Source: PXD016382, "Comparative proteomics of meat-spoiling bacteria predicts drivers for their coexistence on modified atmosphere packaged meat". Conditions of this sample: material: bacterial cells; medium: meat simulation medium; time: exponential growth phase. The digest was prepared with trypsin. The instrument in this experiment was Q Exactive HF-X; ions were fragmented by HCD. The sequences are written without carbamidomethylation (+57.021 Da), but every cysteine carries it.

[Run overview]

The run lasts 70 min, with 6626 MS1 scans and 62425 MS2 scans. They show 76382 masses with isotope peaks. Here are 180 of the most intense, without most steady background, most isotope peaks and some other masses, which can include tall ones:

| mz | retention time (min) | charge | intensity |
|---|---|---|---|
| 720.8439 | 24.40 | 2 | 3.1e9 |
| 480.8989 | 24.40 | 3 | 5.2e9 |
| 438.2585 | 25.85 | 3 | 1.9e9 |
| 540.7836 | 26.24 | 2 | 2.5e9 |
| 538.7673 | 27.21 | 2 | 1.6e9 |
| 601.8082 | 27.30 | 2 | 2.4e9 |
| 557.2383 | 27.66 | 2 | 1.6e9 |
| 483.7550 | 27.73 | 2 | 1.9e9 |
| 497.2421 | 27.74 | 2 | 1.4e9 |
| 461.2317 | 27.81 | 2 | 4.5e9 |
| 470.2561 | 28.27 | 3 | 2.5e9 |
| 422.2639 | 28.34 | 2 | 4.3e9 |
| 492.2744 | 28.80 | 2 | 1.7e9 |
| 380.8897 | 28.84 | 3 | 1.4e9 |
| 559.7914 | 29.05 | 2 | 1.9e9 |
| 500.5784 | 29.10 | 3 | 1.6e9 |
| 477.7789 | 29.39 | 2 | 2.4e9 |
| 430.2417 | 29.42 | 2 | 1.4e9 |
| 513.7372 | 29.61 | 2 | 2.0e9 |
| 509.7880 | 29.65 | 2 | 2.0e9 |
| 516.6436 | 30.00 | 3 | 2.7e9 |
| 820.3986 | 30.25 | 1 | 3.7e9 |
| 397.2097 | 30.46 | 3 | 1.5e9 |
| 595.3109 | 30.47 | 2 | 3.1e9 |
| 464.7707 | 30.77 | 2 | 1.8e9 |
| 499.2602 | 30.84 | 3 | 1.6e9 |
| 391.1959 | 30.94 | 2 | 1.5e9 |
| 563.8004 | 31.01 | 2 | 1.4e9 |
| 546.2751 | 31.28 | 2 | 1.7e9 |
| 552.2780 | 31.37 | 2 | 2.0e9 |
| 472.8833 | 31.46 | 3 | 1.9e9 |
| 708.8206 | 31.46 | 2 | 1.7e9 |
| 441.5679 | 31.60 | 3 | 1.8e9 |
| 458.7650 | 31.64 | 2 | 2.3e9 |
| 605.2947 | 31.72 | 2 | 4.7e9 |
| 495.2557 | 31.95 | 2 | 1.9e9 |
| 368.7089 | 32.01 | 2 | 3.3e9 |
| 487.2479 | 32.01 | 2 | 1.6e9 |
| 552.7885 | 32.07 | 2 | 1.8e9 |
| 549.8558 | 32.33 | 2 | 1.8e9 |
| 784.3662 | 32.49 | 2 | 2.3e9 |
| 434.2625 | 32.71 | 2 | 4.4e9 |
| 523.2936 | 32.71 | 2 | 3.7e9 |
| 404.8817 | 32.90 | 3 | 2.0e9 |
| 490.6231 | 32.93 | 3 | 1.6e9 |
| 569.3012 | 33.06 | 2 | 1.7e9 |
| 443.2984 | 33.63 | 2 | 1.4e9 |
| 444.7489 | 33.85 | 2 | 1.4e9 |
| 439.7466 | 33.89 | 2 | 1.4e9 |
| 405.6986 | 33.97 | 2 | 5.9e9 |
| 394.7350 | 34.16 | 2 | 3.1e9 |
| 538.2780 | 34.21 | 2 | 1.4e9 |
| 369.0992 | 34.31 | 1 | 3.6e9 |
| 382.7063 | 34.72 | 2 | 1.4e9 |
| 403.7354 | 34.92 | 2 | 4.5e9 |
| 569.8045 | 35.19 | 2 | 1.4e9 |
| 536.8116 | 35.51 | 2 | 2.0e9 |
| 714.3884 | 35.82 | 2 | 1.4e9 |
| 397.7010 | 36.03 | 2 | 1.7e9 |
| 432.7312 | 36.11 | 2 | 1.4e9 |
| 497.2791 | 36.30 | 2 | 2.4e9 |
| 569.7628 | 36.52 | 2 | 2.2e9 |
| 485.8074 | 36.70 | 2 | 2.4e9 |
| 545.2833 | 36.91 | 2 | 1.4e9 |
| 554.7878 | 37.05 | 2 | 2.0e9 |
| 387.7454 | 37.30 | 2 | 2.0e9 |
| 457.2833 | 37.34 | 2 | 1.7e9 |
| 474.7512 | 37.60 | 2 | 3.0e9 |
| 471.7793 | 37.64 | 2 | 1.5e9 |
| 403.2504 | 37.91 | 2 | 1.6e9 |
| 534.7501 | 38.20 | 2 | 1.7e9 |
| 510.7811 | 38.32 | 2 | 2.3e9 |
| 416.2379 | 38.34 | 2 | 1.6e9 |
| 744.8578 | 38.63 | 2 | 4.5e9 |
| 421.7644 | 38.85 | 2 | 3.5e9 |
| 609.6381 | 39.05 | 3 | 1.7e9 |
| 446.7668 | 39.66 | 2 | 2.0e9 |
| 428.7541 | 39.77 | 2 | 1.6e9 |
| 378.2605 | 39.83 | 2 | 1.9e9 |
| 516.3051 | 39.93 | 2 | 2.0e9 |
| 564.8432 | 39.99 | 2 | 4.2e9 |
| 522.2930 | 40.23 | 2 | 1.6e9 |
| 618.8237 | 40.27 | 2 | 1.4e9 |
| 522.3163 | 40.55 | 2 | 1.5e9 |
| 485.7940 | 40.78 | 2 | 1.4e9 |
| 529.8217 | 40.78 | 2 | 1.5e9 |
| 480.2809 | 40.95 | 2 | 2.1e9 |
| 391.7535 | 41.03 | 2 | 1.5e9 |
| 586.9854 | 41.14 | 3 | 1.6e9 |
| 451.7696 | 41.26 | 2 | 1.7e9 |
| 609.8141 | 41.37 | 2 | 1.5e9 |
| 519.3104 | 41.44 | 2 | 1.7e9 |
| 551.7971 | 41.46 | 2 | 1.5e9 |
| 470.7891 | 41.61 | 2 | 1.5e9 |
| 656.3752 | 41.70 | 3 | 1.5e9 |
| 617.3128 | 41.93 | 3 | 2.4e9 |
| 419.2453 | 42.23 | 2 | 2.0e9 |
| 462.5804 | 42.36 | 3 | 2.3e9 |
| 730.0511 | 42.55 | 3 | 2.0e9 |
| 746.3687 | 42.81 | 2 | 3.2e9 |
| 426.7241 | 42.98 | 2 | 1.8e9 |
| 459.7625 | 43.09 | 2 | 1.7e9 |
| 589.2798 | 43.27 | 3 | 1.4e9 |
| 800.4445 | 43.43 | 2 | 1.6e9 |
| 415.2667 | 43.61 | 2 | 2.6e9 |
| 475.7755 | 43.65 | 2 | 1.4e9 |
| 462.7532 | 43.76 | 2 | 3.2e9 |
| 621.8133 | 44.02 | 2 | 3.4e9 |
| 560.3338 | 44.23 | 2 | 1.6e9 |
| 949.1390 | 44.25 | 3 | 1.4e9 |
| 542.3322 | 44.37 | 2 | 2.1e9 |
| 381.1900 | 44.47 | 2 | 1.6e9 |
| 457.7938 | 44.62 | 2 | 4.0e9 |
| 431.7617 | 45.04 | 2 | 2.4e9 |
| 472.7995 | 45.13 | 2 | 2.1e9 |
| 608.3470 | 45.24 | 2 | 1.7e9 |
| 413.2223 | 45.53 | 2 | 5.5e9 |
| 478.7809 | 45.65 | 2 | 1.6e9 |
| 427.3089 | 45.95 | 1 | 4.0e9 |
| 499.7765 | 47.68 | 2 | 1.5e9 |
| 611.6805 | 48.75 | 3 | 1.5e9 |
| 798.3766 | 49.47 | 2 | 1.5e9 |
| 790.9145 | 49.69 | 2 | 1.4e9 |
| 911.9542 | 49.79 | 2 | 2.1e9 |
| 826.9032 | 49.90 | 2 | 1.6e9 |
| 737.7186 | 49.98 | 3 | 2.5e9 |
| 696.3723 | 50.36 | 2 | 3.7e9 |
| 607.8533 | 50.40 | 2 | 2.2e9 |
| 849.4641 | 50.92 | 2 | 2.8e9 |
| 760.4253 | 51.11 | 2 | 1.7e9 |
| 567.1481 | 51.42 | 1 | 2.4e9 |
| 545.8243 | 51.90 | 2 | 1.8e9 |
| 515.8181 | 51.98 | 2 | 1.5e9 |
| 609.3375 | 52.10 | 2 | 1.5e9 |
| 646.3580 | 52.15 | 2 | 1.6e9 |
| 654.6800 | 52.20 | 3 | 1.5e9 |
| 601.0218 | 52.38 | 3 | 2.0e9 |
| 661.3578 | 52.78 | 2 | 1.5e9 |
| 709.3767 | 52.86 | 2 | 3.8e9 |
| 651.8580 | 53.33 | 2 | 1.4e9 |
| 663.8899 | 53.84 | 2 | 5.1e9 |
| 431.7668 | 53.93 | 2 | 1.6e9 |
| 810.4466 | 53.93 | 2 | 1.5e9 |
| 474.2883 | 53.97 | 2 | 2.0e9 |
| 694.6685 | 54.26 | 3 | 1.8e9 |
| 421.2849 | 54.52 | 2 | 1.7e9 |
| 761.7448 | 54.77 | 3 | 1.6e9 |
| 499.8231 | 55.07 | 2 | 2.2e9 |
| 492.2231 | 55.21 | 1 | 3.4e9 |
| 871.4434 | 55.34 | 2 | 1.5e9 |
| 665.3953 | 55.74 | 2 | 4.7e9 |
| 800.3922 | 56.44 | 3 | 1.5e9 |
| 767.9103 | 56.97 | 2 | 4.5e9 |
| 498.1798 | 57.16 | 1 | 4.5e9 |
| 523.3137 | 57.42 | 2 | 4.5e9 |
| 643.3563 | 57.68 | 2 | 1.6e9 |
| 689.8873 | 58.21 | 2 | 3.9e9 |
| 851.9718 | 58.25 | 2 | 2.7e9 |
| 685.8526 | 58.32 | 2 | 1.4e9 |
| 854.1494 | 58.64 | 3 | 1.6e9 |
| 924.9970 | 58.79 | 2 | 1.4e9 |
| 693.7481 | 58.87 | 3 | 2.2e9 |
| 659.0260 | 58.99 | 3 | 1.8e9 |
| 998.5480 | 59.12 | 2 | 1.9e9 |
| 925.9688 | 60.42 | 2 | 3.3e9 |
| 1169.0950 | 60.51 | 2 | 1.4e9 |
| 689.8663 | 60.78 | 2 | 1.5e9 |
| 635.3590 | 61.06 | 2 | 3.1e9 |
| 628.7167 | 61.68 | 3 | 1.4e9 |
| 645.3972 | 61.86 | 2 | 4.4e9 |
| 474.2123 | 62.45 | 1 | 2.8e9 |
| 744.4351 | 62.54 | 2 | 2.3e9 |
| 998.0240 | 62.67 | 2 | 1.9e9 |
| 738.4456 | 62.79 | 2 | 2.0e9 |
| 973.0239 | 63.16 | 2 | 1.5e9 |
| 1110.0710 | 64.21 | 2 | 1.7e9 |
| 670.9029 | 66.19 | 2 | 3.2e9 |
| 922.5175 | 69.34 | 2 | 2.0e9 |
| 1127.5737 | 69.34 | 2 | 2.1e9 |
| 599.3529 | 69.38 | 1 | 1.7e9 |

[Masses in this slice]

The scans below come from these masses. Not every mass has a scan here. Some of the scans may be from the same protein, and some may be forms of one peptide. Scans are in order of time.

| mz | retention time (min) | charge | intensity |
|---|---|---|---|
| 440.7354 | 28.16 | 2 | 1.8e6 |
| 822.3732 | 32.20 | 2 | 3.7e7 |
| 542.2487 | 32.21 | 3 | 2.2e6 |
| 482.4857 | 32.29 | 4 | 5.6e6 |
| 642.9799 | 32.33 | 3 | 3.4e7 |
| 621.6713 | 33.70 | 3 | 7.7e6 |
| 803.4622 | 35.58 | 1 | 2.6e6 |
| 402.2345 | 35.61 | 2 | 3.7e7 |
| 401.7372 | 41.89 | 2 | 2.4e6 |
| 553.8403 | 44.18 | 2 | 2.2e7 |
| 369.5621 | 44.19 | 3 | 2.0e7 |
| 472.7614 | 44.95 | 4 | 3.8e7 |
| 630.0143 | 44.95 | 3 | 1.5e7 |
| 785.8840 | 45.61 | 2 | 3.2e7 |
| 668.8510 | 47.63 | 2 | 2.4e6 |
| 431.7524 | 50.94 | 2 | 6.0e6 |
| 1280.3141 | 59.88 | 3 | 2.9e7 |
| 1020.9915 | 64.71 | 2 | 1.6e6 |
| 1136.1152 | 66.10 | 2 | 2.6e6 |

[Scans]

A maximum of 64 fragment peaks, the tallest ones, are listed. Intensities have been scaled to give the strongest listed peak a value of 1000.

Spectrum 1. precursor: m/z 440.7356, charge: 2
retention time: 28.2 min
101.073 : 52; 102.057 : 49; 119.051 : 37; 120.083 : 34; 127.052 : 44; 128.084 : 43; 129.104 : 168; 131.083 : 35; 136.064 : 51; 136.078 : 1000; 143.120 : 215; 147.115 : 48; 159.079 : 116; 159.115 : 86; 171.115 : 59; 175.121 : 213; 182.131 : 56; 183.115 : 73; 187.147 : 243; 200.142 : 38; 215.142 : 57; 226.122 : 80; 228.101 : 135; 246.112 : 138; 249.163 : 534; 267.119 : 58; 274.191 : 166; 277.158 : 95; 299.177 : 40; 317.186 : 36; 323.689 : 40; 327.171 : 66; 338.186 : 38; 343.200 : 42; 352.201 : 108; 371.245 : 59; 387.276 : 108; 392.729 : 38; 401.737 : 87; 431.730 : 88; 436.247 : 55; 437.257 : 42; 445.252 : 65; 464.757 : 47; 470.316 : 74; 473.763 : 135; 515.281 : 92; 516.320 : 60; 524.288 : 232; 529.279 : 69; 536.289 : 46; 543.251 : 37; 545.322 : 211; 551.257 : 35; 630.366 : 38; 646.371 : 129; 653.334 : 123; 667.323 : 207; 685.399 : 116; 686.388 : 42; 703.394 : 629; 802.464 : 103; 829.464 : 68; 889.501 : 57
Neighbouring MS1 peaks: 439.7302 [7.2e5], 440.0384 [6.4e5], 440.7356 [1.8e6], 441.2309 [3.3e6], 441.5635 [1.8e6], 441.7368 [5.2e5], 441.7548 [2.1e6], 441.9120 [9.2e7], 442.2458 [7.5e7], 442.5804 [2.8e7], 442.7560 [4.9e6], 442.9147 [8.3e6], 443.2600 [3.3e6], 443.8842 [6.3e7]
Top candidate: QVSEVYR (0.90)
Source protein: Isoleucine--tRNA ligase (ileS, A0AAW9KAK8)
Peak annotations: 175.12 is y1 | 338.19 is y2 | 437.26 is y3 | 653.33 is y5 | 327.17 is y5^2+ | 101.07 is a1 | 200.14 is a2 | 431.73 is p-H2O^2+ | 102.06 is E immonium | 136.08 is Y immonium

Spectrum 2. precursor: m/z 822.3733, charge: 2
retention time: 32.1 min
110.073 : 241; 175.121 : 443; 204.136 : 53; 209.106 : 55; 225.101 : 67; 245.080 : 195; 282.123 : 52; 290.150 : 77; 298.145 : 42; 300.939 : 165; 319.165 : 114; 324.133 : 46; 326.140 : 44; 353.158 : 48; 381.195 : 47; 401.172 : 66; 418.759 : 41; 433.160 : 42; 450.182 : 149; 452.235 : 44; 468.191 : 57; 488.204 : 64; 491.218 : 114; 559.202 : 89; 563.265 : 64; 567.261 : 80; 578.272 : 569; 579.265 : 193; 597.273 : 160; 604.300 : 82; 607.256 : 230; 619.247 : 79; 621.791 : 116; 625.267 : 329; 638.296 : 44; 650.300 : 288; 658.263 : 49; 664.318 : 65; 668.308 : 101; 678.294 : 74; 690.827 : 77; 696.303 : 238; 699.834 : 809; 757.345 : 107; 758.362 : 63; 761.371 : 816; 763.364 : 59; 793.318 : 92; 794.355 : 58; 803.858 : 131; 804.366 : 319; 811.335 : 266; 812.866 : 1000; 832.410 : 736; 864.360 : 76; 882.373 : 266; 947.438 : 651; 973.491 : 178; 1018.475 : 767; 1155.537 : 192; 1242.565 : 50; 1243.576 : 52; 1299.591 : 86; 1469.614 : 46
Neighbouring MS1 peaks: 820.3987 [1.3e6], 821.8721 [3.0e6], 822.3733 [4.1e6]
Top candidate: EDVGSHADAPTLCDR as its M+1 isotope (0.99)
Source protein: Isoleucine--tRNA ligase (ileS, A0AAW9KAK8)
Peak annotations: 175.12 is y1 | 290.15 is y2 | 450.18 is y3 | 563.27 is y4 | 664.32 is y5 | 761.37 is y6 | 832.41 is y7 | 947.44 is y8 | 1018.48 is y9 | 1155.54 is y10 | 578.27 is y10^2+ | 1242.57 is y11 | 621.79 is y11^2+ | 1299.59 is y12 | 650.30 is y12^2+ | 699.83 is y13^2+ | 757.35 is y14^2+ | 245.08 is b2 | 401.17 is b4 | 488.20 is b5 | 625.27 is b6 | 696.30 is b7 | 811.34 is b8 | 882.37 is b9 | 433.16 is y3-NH3 | 690.83 is y13-H2O^2+ | 326.14 is b3-H2O | 607.26 is b6-H2O | 678.29 is b7-H2O | 793.32 is b8-H2O | 864.36 is b9-H2O | 597.27 is a6 | 668.31 is a7 | 812.87 is p-H2O^2+ | 209.11 is internal-HA | 225.10 is internal-SH | 282.12 is internal-GSH | 324.13 is internal-HAD | 381.20 is internal-VGSH | 110.07 is H immonium | 1243.58 is y11 13C

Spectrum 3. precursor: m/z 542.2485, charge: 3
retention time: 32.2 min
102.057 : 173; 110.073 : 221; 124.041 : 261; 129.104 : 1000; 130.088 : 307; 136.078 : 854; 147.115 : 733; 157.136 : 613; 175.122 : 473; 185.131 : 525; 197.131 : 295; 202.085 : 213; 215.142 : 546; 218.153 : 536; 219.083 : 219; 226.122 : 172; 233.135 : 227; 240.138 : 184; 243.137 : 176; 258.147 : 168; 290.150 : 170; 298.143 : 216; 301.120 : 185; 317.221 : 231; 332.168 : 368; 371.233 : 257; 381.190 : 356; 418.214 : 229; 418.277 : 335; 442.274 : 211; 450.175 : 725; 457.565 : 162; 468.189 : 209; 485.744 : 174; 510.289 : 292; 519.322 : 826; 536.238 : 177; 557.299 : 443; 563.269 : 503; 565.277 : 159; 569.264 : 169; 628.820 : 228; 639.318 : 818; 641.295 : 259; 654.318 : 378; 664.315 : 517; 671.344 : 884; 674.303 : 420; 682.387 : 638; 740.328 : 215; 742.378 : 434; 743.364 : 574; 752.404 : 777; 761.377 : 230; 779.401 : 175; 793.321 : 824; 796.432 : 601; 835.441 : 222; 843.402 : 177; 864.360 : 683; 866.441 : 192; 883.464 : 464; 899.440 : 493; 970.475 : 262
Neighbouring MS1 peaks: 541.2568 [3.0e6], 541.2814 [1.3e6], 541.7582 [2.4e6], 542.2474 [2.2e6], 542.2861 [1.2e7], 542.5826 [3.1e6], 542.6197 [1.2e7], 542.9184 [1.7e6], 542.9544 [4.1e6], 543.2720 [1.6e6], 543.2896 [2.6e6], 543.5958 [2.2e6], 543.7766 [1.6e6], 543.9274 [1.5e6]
Top candidate: EDVGSHAD[-18.0106]APTLCDR (0.80)
Source protein: Isoleucine--tRNA ligase (ileS, A0AAW9KAK8), if the peptide is right
Peak annotations: 175.12 is y1 | 290.15 is y2 | 563.27 is y4 | 664.32 is y5 | 761.38 is y6 | 381.19 is y6^2+ | 569.26 is y10^2+ | 641.30 is y12^2+ | 793.32 is b8 | 864.36 is b9 | 743.36 is y6-H2O | 102.06 is a1 | 536.24 is p-H2O^3+ | 110.07 is H immonium

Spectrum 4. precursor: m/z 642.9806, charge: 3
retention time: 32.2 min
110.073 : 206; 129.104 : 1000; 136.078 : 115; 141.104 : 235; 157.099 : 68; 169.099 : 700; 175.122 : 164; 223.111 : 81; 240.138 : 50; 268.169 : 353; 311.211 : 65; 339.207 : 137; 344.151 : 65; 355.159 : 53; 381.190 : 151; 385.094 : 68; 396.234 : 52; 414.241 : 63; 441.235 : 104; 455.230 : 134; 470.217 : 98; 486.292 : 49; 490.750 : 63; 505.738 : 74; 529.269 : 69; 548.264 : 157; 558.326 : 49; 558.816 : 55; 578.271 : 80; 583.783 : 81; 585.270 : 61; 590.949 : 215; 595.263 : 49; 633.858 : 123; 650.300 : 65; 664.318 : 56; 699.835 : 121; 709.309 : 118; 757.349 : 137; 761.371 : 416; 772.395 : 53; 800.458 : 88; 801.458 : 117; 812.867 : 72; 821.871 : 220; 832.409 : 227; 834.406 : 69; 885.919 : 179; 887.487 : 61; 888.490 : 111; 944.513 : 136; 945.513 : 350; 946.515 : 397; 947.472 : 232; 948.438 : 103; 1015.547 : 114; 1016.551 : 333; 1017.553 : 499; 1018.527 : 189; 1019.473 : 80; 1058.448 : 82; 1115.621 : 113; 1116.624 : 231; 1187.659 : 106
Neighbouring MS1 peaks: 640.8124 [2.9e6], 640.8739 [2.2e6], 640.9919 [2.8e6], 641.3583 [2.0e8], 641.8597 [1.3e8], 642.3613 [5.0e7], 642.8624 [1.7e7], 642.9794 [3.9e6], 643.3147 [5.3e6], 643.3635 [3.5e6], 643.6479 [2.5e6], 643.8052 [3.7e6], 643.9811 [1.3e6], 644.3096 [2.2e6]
Top candidate: GVKEDVGSHADAPTLCDR (0.99)
Source protein: Isoleucine--tRNA ligase (ileS, A0AAW9KAK8)
Peak annotations: 175.12 is y1 | 664.32 is y5 | 761.37 is y6 | 381.19 is y6^2+ | 832.41 is y7 | 578.27 is y10^2+ | 650.30 is y12^2+ | 699.84 is y13^2+ | 757.35 is y14^2+ | 821.87 is y15^2+ | 885.92 is y16^2+ | 590.95 is y16^3+ | 157.10 is b2 | 414.24 is b4 | 529.27 is b5 | 772.40 is b8 | 455.23 is b9^2+ | 490.75 is b10^2+ | 548.26 is b11^2+ | 583.78 is b12^2+ | 812.87 is y15-H2O^2+ | 268.17 is b3-NH3 | 129.10 is a2 | 141.10 is internal-AP-CO | 169.10 is internal-AP | 344.15 is internal-EDV | 110.07 is H immonium

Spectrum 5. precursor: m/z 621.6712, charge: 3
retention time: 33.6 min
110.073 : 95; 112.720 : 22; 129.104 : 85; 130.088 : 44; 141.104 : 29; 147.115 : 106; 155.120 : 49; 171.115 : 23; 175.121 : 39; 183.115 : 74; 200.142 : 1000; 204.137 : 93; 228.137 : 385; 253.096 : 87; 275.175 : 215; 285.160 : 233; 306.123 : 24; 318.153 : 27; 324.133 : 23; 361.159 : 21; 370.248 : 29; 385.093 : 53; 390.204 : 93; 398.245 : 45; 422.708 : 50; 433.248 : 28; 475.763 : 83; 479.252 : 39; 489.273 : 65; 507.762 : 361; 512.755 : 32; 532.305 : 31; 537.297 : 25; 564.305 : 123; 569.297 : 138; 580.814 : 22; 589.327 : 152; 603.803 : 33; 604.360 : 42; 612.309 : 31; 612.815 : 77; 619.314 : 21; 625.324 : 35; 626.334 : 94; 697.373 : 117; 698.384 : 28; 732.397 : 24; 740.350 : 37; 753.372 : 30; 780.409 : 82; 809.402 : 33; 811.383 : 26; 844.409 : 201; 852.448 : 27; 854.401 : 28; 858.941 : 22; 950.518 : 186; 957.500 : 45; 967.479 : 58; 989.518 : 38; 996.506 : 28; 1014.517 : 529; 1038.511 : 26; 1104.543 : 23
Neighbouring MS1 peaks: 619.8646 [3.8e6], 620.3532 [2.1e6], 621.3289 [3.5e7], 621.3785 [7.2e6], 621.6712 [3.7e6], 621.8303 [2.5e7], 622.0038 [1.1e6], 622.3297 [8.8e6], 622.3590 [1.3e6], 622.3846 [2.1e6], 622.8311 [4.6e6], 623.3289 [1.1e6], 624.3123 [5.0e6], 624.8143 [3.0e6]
Top candidate: no peptide assigned

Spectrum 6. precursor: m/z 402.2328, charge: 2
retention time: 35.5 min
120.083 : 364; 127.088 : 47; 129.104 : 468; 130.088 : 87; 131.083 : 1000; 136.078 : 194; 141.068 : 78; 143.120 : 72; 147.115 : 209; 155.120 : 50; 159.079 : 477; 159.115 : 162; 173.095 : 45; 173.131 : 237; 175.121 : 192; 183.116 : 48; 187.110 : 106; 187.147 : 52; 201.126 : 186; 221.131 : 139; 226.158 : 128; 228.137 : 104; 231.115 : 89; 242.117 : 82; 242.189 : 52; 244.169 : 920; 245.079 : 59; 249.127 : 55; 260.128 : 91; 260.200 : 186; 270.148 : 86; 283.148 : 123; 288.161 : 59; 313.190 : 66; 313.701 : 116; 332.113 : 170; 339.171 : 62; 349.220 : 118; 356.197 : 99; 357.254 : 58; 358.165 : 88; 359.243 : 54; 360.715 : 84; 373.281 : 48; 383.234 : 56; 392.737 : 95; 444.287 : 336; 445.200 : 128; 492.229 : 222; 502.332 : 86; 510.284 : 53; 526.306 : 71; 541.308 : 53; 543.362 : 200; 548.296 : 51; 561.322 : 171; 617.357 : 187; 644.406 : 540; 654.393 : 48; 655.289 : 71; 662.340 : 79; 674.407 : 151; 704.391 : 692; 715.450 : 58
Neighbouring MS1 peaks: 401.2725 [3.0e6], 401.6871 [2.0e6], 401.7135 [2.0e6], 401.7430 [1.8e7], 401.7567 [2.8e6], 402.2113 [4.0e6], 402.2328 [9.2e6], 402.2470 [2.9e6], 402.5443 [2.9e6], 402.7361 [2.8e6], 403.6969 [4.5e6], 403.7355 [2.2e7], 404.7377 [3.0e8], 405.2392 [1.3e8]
Top candidate: VSDEILK (0.99)
Source protein: Isoleucine--tRNA ligase (ileS, A0AAW9KAK8)
Peak annotations: 147.12 is y1 | 260.20 is y2 | 502.33 is y4 | 617.36 is y5 | 704.39 is y6 | 187.11 is b2 | 129.10 is y1-H2O | 130.09 is y1-NH3 | 242.19 is y2-H2O | 159.12 is a2
Probable second peptide in the scan: SATVSLPK, charge 2, m/z 401.74; its peaks: 159.08 is b2 | 244.17 is y2 | 260.13 is b3 | 357.25 is y3 | 444.29 is y4 | 644.41 is y6

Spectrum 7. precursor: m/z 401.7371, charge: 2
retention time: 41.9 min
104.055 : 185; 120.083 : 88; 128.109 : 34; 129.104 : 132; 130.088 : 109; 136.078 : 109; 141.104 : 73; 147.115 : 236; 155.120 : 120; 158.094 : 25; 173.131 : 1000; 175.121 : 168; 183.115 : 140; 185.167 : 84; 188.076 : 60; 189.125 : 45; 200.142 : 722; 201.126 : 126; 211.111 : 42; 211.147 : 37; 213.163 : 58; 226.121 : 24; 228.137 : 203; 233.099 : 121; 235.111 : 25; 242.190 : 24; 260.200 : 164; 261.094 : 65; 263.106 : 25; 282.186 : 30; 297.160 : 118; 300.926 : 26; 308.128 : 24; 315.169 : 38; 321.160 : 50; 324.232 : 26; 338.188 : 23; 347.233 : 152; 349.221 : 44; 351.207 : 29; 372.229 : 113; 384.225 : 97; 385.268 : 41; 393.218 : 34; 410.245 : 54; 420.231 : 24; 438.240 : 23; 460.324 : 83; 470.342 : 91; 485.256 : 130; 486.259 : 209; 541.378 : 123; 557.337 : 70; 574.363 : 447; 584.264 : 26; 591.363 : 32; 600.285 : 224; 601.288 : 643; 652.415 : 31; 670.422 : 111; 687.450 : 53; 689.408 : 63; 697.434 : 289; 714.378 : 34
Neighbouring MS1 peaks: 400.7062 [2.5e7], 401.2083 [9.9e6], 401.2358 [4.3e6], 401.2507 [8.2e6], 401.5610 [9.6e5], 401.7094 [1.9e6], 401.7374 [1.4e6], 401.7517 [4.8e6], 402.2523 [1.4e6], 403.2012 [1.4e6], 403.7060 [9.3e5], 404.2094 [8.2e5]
Top candidate: MEAPLLK as its M+1 isotope (0.85)
Source protein: Putative transporter subunit: ATP-binding component of ABC superfamily (ybbL, A0A0R2J032)
Peak annotations: 147.12 is y1 | 260.20 is y2 | 470.34 is y4 | 541.38 is y5 | 670.42 is y6 | 261.09 is b2 | 129.10 is y1-H2O | 130.09 is y1-NH3 | 242.19 is y2-H2O | 652.42 is y6-H2O | 233.10 is a2 | 104.06 is M immonium

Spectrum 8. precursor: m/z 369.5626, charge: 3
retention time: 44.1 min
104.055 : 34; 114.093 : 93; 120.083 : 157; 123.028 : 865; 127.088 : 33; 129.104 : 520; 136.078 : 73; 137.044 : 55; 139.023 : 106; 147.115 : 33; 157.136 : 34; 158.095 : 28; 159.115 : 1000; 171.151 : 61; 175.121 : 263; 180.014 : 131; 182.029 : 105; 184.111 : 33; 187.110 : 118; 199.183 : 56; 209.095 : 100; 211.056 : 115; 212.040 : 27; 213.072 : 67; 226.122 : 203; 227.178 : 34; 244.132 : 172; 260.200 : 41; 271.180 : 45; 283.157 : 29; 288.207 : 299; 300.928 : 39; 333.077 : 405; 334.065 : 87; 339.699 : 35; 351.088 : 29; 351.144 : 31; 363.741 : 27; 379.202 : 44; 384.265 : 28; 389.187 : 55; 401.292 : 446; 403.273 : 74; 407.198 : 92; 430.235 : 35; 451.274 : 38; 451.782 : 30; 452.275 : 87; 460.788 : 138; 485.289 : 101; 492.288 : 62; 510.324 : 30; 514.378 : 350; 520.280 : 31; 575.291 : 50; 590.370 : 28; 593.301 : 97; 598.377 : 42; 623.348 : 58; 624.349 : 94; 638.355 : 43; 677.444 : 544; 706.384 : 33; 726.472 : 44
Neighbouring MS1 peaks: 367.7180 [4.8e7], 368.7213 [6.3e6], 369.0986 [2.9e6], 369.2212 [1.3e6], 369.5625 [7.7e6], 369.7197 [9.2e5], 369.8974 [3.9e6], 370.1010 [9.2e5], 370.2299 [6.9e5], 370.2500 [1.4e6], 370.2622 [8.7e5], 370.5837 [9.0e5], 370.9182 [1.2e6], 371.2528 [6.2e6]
Top candidate: SVDKYLLIR (0.99)
Source protein: Isoleucine--tRNA ligase (ileS, A0AAW9KAK8)
Peak annotations: 175.12 is y1 | 288.21 is y2 | 401.29 is y3 | 514.38 is y4 | 677.44 is y5 | 403.27 is y6^2+ | 460.79 is y7^2+ | 510.32 is y8^2+ | 187.11 is b2 | 430.24 is b4 | 593.30 is b5 | 706.38 is b6 | 158.10 is y1-NH3 | 271.18 is y2-NH3 | 384.27 is y3-NH3 | 451.78 is y7-H2O^2+ | 452.28 is y7-NH3^2+ | 575.29 is b5-H2O | 159.12 is a2 | 199.18 is internal-LL-CO | 227.18 is internal-LL | 244.13 is internal-DK | 407.20 is internal-DKY | 520.28 is internal-DKYL | 136.08 is Y immonium

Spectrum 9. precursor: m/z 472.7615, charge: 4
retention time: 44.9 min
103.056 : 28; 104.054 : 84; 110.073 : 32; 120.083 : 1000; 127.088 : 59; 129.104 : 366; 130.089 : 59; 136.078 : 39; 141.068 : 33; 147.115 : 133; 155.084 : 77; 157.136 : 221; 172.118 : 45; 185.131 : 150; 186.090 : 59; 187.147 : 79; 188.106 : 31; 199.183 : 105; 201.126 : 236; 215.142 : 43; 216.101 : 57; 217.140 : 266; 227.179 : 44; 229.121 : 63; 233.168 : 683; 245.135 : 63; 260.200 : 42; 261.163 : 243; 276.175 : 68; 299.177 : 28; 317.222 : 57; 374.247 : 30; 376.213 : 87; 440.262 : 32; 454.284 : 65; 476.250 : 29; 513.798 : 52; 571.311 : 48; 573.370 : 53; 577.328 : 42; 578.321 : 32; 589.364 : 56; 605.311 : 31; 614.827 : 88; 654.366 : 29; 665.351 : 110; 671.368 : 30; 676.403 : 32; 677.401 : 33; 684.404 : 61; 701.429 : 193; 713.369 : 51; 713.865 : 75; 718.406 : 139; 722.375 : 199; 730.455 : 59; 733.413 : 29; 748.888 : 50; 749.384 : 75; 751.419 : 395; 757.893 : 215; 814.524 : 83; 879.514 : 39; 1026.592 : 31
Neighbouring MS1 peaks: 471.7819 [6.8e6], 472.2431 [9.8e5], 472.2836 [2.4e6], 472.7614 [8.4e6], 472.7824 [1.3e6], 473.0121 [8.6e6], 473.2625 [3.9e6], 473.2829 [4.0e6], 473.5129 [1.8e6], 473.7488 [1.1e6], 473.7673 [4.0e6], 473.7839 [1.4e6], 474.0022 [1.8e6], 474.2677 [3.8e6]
Top candidate: FLLANTSDFKPAEHGIK (0.99)
Source protein: Isoleucine--tRNA ligase (ileS, A0AAW9KAK8)
Peak annotations: 147.12 is y1 | 260.20 is y2 | 317.22 is y3 | 454.28 is y4 | 654.37 is y6 | 751.42 is y7 | 376.21 is y7^2+ | 879.51 is y8 | 440.26 is y8^2+ | 1026.59 is y9 | 513.80 is y9^2+ | 571.31 is y10^2+ | 614.83 is y11^2+ | 665.35 is y12^2+ | 722.38 is y13^2+ | 757.89 is y14^2+ | 261.16 is b2 | 374.25 is b3 | 129.10 is y1-H2O | 130.09 is y1-NH3 | 733.41 is y7-H2O | 713.37 is y13-H2O^2+ | 713.87 is y13-NH3^2+ | 748.89 is y14-H2O^2+ | 749.38 is y14-NH3^2+ | 233.17 is a2 | 157.14 is internal-LA-CO | 185.13 is internal-LA | 186.09 is internal-AN | 188.11 is internal-NT-CO | 199.18 is internal-LL-CO | 216.10 is internal-NT | 227.18 is internal-LL | 276.18 is internal-FK | 299.18 is internal-LAN | 605.31 is internal-PAEHGI | 110.07 is H immonium | 120.08 is F immonium

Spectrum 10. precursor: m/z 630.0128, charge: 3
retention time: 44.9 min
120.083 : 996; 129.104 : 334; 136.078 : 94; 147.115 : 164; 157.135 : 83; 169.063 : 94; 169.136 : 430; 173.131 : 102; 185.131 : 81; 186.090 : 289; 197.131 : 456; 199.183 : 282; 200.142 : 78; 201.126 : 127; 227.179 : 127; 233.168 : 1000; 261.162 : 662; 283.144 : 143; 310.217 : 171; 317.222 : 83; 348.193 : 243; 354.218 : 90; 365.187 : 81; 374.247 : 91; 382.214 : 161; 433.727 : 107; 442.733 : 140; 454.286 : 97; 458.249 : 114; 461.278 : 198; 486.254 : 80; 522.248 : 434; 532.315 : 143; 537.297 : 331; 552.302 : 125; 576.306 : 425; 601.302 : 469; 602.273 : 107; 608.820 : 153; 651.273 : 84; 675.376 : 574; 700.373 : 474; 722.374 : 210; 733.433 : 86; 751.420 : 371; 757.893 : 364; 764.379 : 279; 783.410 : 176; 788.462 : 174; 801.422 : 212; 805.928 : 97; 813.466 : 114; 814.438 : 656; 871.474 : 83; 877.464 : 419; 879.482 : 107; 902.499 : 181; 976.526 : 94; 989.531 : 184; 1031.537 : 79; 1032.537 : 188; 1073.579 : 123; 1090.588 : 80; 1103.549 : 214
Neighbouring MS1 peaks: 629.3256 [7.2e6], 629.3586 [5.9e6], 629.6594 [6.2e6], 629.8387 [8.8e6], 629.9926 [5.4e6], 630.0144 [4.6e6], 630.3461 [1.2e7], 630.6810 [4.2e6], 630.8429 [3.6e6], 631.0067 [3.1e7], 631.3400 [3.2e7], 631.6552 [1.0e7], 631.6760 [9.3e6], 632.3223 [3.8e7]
The same neutral mass as scan 9, in a different charge state and at about the same time. Recurring here: scan 9's b2, b3, y1, y3, y4, y7, y13^2+ and y14^2+.
Top candidate: FLLANTSDFKPAEHGIK (0.90)
Source protein: Isoleucine--tRNA ligase (ileS, A0AAW9KAK8)
Peak annotations: 147.12 is y1 | 317.22 is y3 | 454.29 is y4 | 751.42 is y7 | 722.37 is y13^2+ | 757.89 is y14^2+ | 814.44 is y15^2+ | 261.16 is b2 | 374.25 is b3 | 129.10 is y1-H2O | 805.93 is y15-NH3^2+ | 233.17 is a2 | 120.08 is F immonium
Probable second peptide in the scan: TRDIDVTTSNLVDISNK, charge 3, m/z 631.01; its peaks: 348.19 is y3 | 461.28 is y4 | 576.31 is y5 | 601.30 is b5 | 675.38 is y6 | 700.37 is b6 | 788.46 is y7 | 801.42 is b7 | 1090.59 is y10 | 1103.55 is b10

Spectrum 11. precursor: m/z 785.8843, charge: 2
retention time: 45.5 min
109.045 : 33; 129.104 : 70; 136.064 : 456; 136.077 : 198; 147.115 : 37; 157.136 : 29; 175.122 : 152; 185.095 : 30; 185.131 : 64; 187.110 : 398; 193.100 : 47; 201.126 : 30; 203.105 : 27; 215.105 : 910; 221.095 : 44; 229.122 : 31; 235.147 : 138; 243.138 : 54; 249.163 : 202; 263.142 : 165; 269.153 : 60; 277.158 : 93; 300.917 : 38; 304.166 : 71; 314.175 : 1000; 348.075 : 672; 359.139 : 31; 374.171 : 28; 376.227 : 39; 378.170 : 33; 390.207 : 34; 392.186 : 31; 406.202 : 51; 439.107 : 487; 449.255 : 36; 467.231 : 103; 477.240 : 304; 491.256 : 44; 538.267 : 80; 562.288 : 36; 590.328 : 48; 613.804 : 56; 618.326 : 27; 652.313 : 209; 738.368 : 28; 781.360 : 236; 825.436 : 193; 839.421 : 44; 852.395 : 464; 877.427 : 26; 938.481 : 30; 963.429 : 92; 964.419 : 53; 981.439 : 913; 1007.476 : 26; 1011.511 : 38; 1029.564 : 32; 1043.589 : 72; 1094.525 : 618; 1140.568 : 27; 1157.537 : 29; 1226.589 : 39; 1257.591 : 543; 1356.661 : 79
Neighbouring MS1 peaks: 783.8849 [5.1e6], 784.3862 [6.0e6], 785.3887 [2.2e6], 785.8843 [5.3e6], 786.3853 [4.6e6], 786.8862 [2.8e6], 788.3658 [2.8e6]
Top candidate: DVVYIEAENAYER (0.99)
Source protein: Isoleucine--tRNA ligase (ileS, A0AAW9KAK8)
Peak annotations: 175.12 is y1 | 304.17 is y2 | 467.23 is y3 | 538.27 is y4 | 652.31 is y5 | 781.36 is y6 | 852.40 is y7 | 981.44 is y8 | 1094.53 is y9 | 1257.59 is y10 | 1356.66 is y11 | 215.11 is b2 | 314.18 is b3 | 477.24 is b4 | 590.33 is b5 | 963.43 is y8-H2O | 964.42 is y8-NH3 | 187.11 is a2 | 235.15 is internal-VY-CO | 243.14 is internal-IE | 249.16 is internal-YI-CO | 263.14 is internal-VY | 277.16 is internal-YI | 376.23 is internal-VYI | 406.20 is internal-YIE | 136.08 is Y immonium

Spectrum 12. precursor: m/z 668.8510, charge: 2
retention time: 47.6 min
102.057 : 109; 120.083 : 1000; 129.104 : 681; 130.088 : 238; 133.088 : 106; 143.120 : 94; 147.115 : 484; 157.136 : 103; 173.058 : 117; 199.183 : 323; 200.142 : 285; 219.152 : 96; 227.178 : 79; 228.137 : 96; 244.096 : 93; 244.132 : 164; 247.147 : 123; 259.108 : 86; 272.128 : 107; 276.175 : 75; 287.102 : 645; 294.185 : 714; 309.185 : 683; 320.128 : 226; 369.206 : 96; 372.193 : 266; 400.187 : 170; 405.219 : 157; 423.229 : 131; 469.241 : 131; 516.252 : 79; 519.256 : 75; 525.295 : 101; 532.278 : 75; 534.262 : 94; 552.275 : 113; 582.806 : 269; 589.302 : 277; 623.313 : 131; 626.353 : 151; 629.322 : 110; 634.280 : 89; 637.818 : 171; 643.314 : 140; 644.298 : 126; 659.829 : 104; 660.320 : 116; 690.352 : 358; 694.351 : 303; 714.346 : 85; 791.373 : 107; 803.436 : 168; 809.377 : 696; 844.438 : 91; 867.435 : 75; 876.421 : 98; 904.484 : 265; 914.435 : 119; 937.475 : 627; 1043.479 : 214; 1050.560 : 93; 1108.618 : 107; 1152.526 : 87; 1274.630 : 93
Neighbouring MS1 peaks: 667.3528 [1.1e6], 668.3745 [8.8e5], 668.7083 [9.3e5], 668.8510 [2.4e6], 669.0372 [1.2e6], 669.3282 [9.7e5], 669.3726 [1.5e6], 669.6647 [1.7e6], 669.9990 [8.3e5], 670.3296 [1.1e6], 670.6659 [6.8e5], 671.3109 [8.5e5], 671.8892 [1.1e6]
Top candidate: GDFLTITGPSGSGK (0.99)
Source protein: Putative transporter subunit: ATP-binding component of ABC superfamily (ybbL, A0A0R2J032)
Peak annotations: 147.12 is y1 | 532.28 is y6 | 589.30 is y7 | 690.35 is y8 | 803.44 is y9 | 904.48 is y10 | 173.06 is b2 | 320.13 is b3 | 534.26 is b5 | 129.10 is y1-H2O | 130.09 is y1-NH3 | 516.25 is b5-H2O | 120.08 is F immonium

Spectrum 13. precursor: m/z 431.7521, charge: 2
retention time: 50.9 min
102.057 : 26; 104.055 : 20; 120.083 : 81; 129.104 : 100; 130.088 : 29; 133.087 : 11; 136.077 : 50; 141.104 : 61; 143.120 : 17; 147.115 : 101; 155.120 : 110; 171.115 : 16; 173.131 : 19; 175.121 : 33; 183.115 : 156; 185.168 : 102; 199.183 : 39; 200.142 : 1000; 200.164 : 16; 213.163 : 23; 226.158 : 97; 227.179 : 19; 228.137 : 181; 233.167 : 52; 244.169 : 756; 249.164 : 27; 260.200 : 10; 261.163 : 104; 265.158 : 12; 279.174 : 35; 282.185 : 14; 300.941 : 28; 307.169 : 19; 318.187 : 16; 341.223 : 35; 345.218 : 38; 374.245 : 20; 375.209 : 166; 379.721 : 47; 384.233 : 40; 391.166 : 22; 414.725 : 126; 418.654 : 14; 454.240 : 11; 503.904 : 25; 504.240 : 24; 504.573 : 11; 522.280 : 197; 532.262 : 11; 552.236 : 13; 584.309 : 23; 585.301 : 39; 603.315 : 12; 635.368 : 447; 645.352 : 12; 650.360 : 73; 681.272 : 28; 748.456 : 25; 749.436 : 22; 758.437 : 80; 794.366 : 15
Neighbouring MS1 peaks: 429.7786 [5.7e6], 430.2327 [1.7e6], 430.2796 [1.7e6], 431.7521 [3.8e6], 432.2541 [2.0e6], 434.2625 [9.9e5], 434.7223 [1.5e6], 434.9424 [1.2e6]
Top candidate: NILFMPK (0.99)
Source protein: Putative transporter subunit: ATP-binding component of ABC superfamily (ybbL, A0A0R2J032)
Peak annotations: 147.12 is y1 | 244.17 is y2 | 375.21 is y3 | 522.28 is y4 | 635.37 is y5 | 318.19 is y5^2+ | 748.46 is y6 | 228.14 is b2 | 341.22 is b3 | 129.10 is y1-H2O | 130.09 is y1-NH3 | 226.16 is y2-H2O | 200.14 is a2 | 199.18 is internal-IL-CO | 227.18 is internal-IL | 233.17 is internal-LF-CO | 261.16 is internal-LF | 104.06 is M immonium | 120.08 is F immonium

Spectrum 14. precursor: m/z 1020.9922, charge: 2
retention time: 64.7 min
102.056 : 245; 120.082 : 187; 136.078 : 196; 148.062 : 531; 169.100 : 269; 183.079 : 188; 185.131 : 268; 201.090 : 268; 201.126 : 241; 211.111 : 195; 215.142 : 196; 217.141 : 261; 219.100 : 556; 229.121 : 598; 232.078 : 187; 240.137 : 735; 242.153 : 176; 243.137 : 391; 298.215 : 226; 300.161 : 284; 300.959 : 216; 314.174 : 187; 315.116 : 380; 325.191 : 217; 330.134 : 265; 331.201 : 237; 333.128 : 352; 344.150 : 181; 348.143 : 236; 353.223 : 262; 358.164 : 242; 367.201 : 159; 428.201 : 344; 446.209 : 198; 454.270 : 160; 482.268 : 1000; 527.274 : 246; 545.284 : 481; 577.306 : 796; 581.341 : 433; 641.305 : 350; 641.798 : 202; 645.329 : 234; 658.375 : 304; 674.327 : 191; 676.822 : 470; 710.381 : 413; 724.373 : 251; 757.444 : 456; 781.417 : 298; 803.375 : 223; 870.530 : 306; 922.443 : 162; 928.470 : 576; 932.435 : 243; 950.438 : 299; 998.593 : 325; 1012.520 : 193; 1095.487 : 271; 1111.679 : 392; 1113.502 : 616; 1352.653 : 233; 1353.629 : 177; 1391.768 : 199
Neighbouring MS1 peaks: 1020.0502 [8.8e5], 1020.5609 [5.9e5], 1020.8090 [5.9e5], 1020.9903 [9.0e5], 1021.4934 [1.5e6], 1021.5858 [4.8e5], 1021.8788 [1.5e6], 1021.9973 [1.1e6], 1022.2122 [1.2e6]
Top candidate: CATIVEEFYPAALEVEAE (0.99)
Source protein: Isoleucine--tRNA ligase (ileS, A0AAW9KAK8)
Peak annotations: 148.06 is y1 | 219.10 is y2 | 348.14 is y3 | 928.47 is y9 | 232.08 is b2 | 333.13 is b3 | 446.21 is b4 | 545.28 is b5 | 674.33 is b6 | 803.38 is b7 | 950.44 is b8 | 1113.50 is b9 | 1352.65 is b12 | 201.09 is y2-H2O | 330.13 is y3-H2O | 315.12 is b3-H2O | 428.20 is b4-H2O | 527.27 is b5-H2O | 932.44 is b8-H2O | 1095.49 is b9-H2O | 922.44 is a8 | 240.14 is internal-PAA | 300.16 is internal-VEA | 314.17 is internal-ALE | 353.22 is internal-PAAL | 358.16 is internal-VEE | 482.27 is internal-PAALE | 102.06 is E immonium | 120.08 is F immonium | 136.08 is Y immonium

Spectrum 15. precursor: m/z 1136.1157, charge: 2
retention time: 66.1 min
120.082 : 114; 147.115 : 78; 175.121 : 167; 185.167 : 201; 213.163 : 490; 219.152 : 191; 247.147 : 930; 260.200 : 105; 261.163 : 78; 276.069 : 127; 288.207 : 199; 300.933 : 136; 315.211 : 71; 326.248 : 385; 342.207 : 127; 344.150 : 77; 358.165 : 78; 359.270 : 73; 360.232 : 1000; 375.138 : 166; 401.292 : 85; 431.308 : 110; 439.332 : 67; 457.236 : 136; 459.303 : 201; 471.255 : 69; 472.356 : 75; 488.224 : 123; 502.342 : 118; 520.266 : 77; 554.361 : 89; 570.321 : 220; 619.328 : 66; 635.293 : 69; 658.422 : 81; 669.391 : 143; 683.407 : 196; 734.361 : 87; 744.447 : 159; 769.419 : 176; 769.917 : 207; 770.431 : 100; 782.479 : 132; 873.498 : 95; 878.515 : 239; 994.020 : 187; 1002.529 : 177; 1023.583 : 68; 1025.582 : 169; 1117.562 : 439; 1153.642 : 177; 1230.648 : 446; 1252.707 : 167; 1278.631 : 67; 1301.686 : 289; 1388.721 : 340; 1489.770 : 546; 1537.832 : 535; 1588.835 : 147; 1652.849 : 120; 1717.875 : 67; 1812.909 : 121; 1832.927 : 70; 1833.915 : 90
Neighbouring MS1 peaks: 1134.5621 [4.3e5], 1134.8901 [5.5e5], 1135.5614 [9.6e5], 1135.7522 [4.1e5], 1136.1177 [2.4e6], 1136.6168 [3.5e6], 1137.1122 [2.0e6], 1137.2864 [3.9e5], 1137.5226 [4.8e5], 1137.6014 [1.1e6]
Top candidate: VLLLDEVTSALDEENQTIIR (0.90)
Source protein: Putative transporter subunit: ATP-binding component of ABC superfamily (ybbL, A0A0R2J032)
Peak annotations: 175.12 is y1 | 288.21 is y2 | 401.29 is y3 | 502.34 is y4 | 744.45 is y6 | 873.50 is y7 | 1002.53 is y8 | 1117.56 is y9 | 1230.65 is y10 | 1301.69 is y11 | 1388.72 is y12 | 1489.77 is y13 | 1588.84 is y14 | 1717.88 is y15 | 213.16 is b2 | 326.25 is b3 | 439.33 is b4 | 554.36 is b5 | 683.41 is b6 | 782.48 is b7 | 1023.58 is b10-H2O | 185.17 is a2 | 342.21 is internal-LLD | 344.15 is internal-DEV | 358.17 is internal-LDE | 457.24 is internal-LDEV
Probable second peptide in the scan: VFLVCDPGMVQFGYADLVIK, charge 2, m/z 1136.09; its peaks: 147.12 is y1 | 247.15 is b2 | 260.20 is y2 | 359.27 is y3 | 360.23 is b3 | 459.30 is b4 | 472.36 is y4 | 658.42 is y6 | 734.36 is b6 | 878.52 is y8 | 1025.58 is y9 | 1153.64 is y10 | 1252.71 is y11 | 1537.83 is y14 | 1652.85 is y15

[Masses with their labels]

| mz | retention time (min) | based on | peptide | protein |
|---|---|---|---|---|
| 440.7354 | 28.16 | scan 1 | QVSEVYR | ileS |
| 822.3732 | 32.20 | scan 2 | EDVGSHADAPTLCDR as its M+1 isotope | ileS |
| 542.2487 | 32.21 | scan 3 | EDVGSHAD[-18.0106]APTLCDR (uncertain) | ileS, if the peptide is right |
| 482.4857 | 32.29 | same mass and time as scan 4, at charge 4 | GVKEDVGSHADAPTLCDR | ileS |
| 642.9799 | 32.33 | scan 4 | GVKEDVGSHADAPTLCDR | ileS |
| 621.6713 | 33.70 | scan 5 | not assigned | - |
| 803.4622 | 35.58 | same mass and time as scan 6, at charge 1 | VSDEILK | ileS |
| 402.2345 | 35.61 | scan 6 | VSDEILK | ileS |
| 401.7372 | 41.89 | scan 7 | MEAPLLK as its M+1 isotope | ybbL |
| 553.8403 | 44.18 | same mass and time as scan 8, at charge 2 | SVDKYLLIR | ileS |
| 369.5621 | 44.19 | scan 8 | SVDKYLLIR | ileS |
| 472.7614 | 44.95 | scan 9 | FLLANTSDFKPAEHGIK | ileS |
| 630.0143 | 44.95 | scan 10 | FLLANTSDFKPAEHGIK | ileS |
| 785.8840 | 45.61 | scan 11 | DVVYIEAENAYER | ileS |
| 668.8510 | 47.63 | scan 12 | GDFLTITGPSGSGK | ybbL |
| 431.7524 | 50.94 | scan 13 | NILFMPK | ybbL |
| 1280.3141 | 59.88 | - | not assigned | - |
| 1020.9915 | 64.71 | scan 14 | CATIVEEFYPAALEVEAE | ileS |
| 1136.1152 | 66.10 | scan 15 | VLLLDEVTSALDEENQTIIR | ybbL |

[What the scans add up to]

- Scans 1, 2, 4, 6, 8, 9, 10, 11 and 14: 8 peptides of Isoleucine--tRNA ligase (ileS, A0AAW9KAK8). These scans cover residues 631-644, 652-668, 674-682, 724-736 and 892-927 of its 927 residues. Scan 3 may belong here too.
- Scans 7, 12, 13 and 15: 4 peptides of Putative transporter subunit: ATP-binding component of ABC superfamily (ybbL, A0A0R2J032). These scans cover residues 1-7, 31-44 and 149-175 of its 217 residues.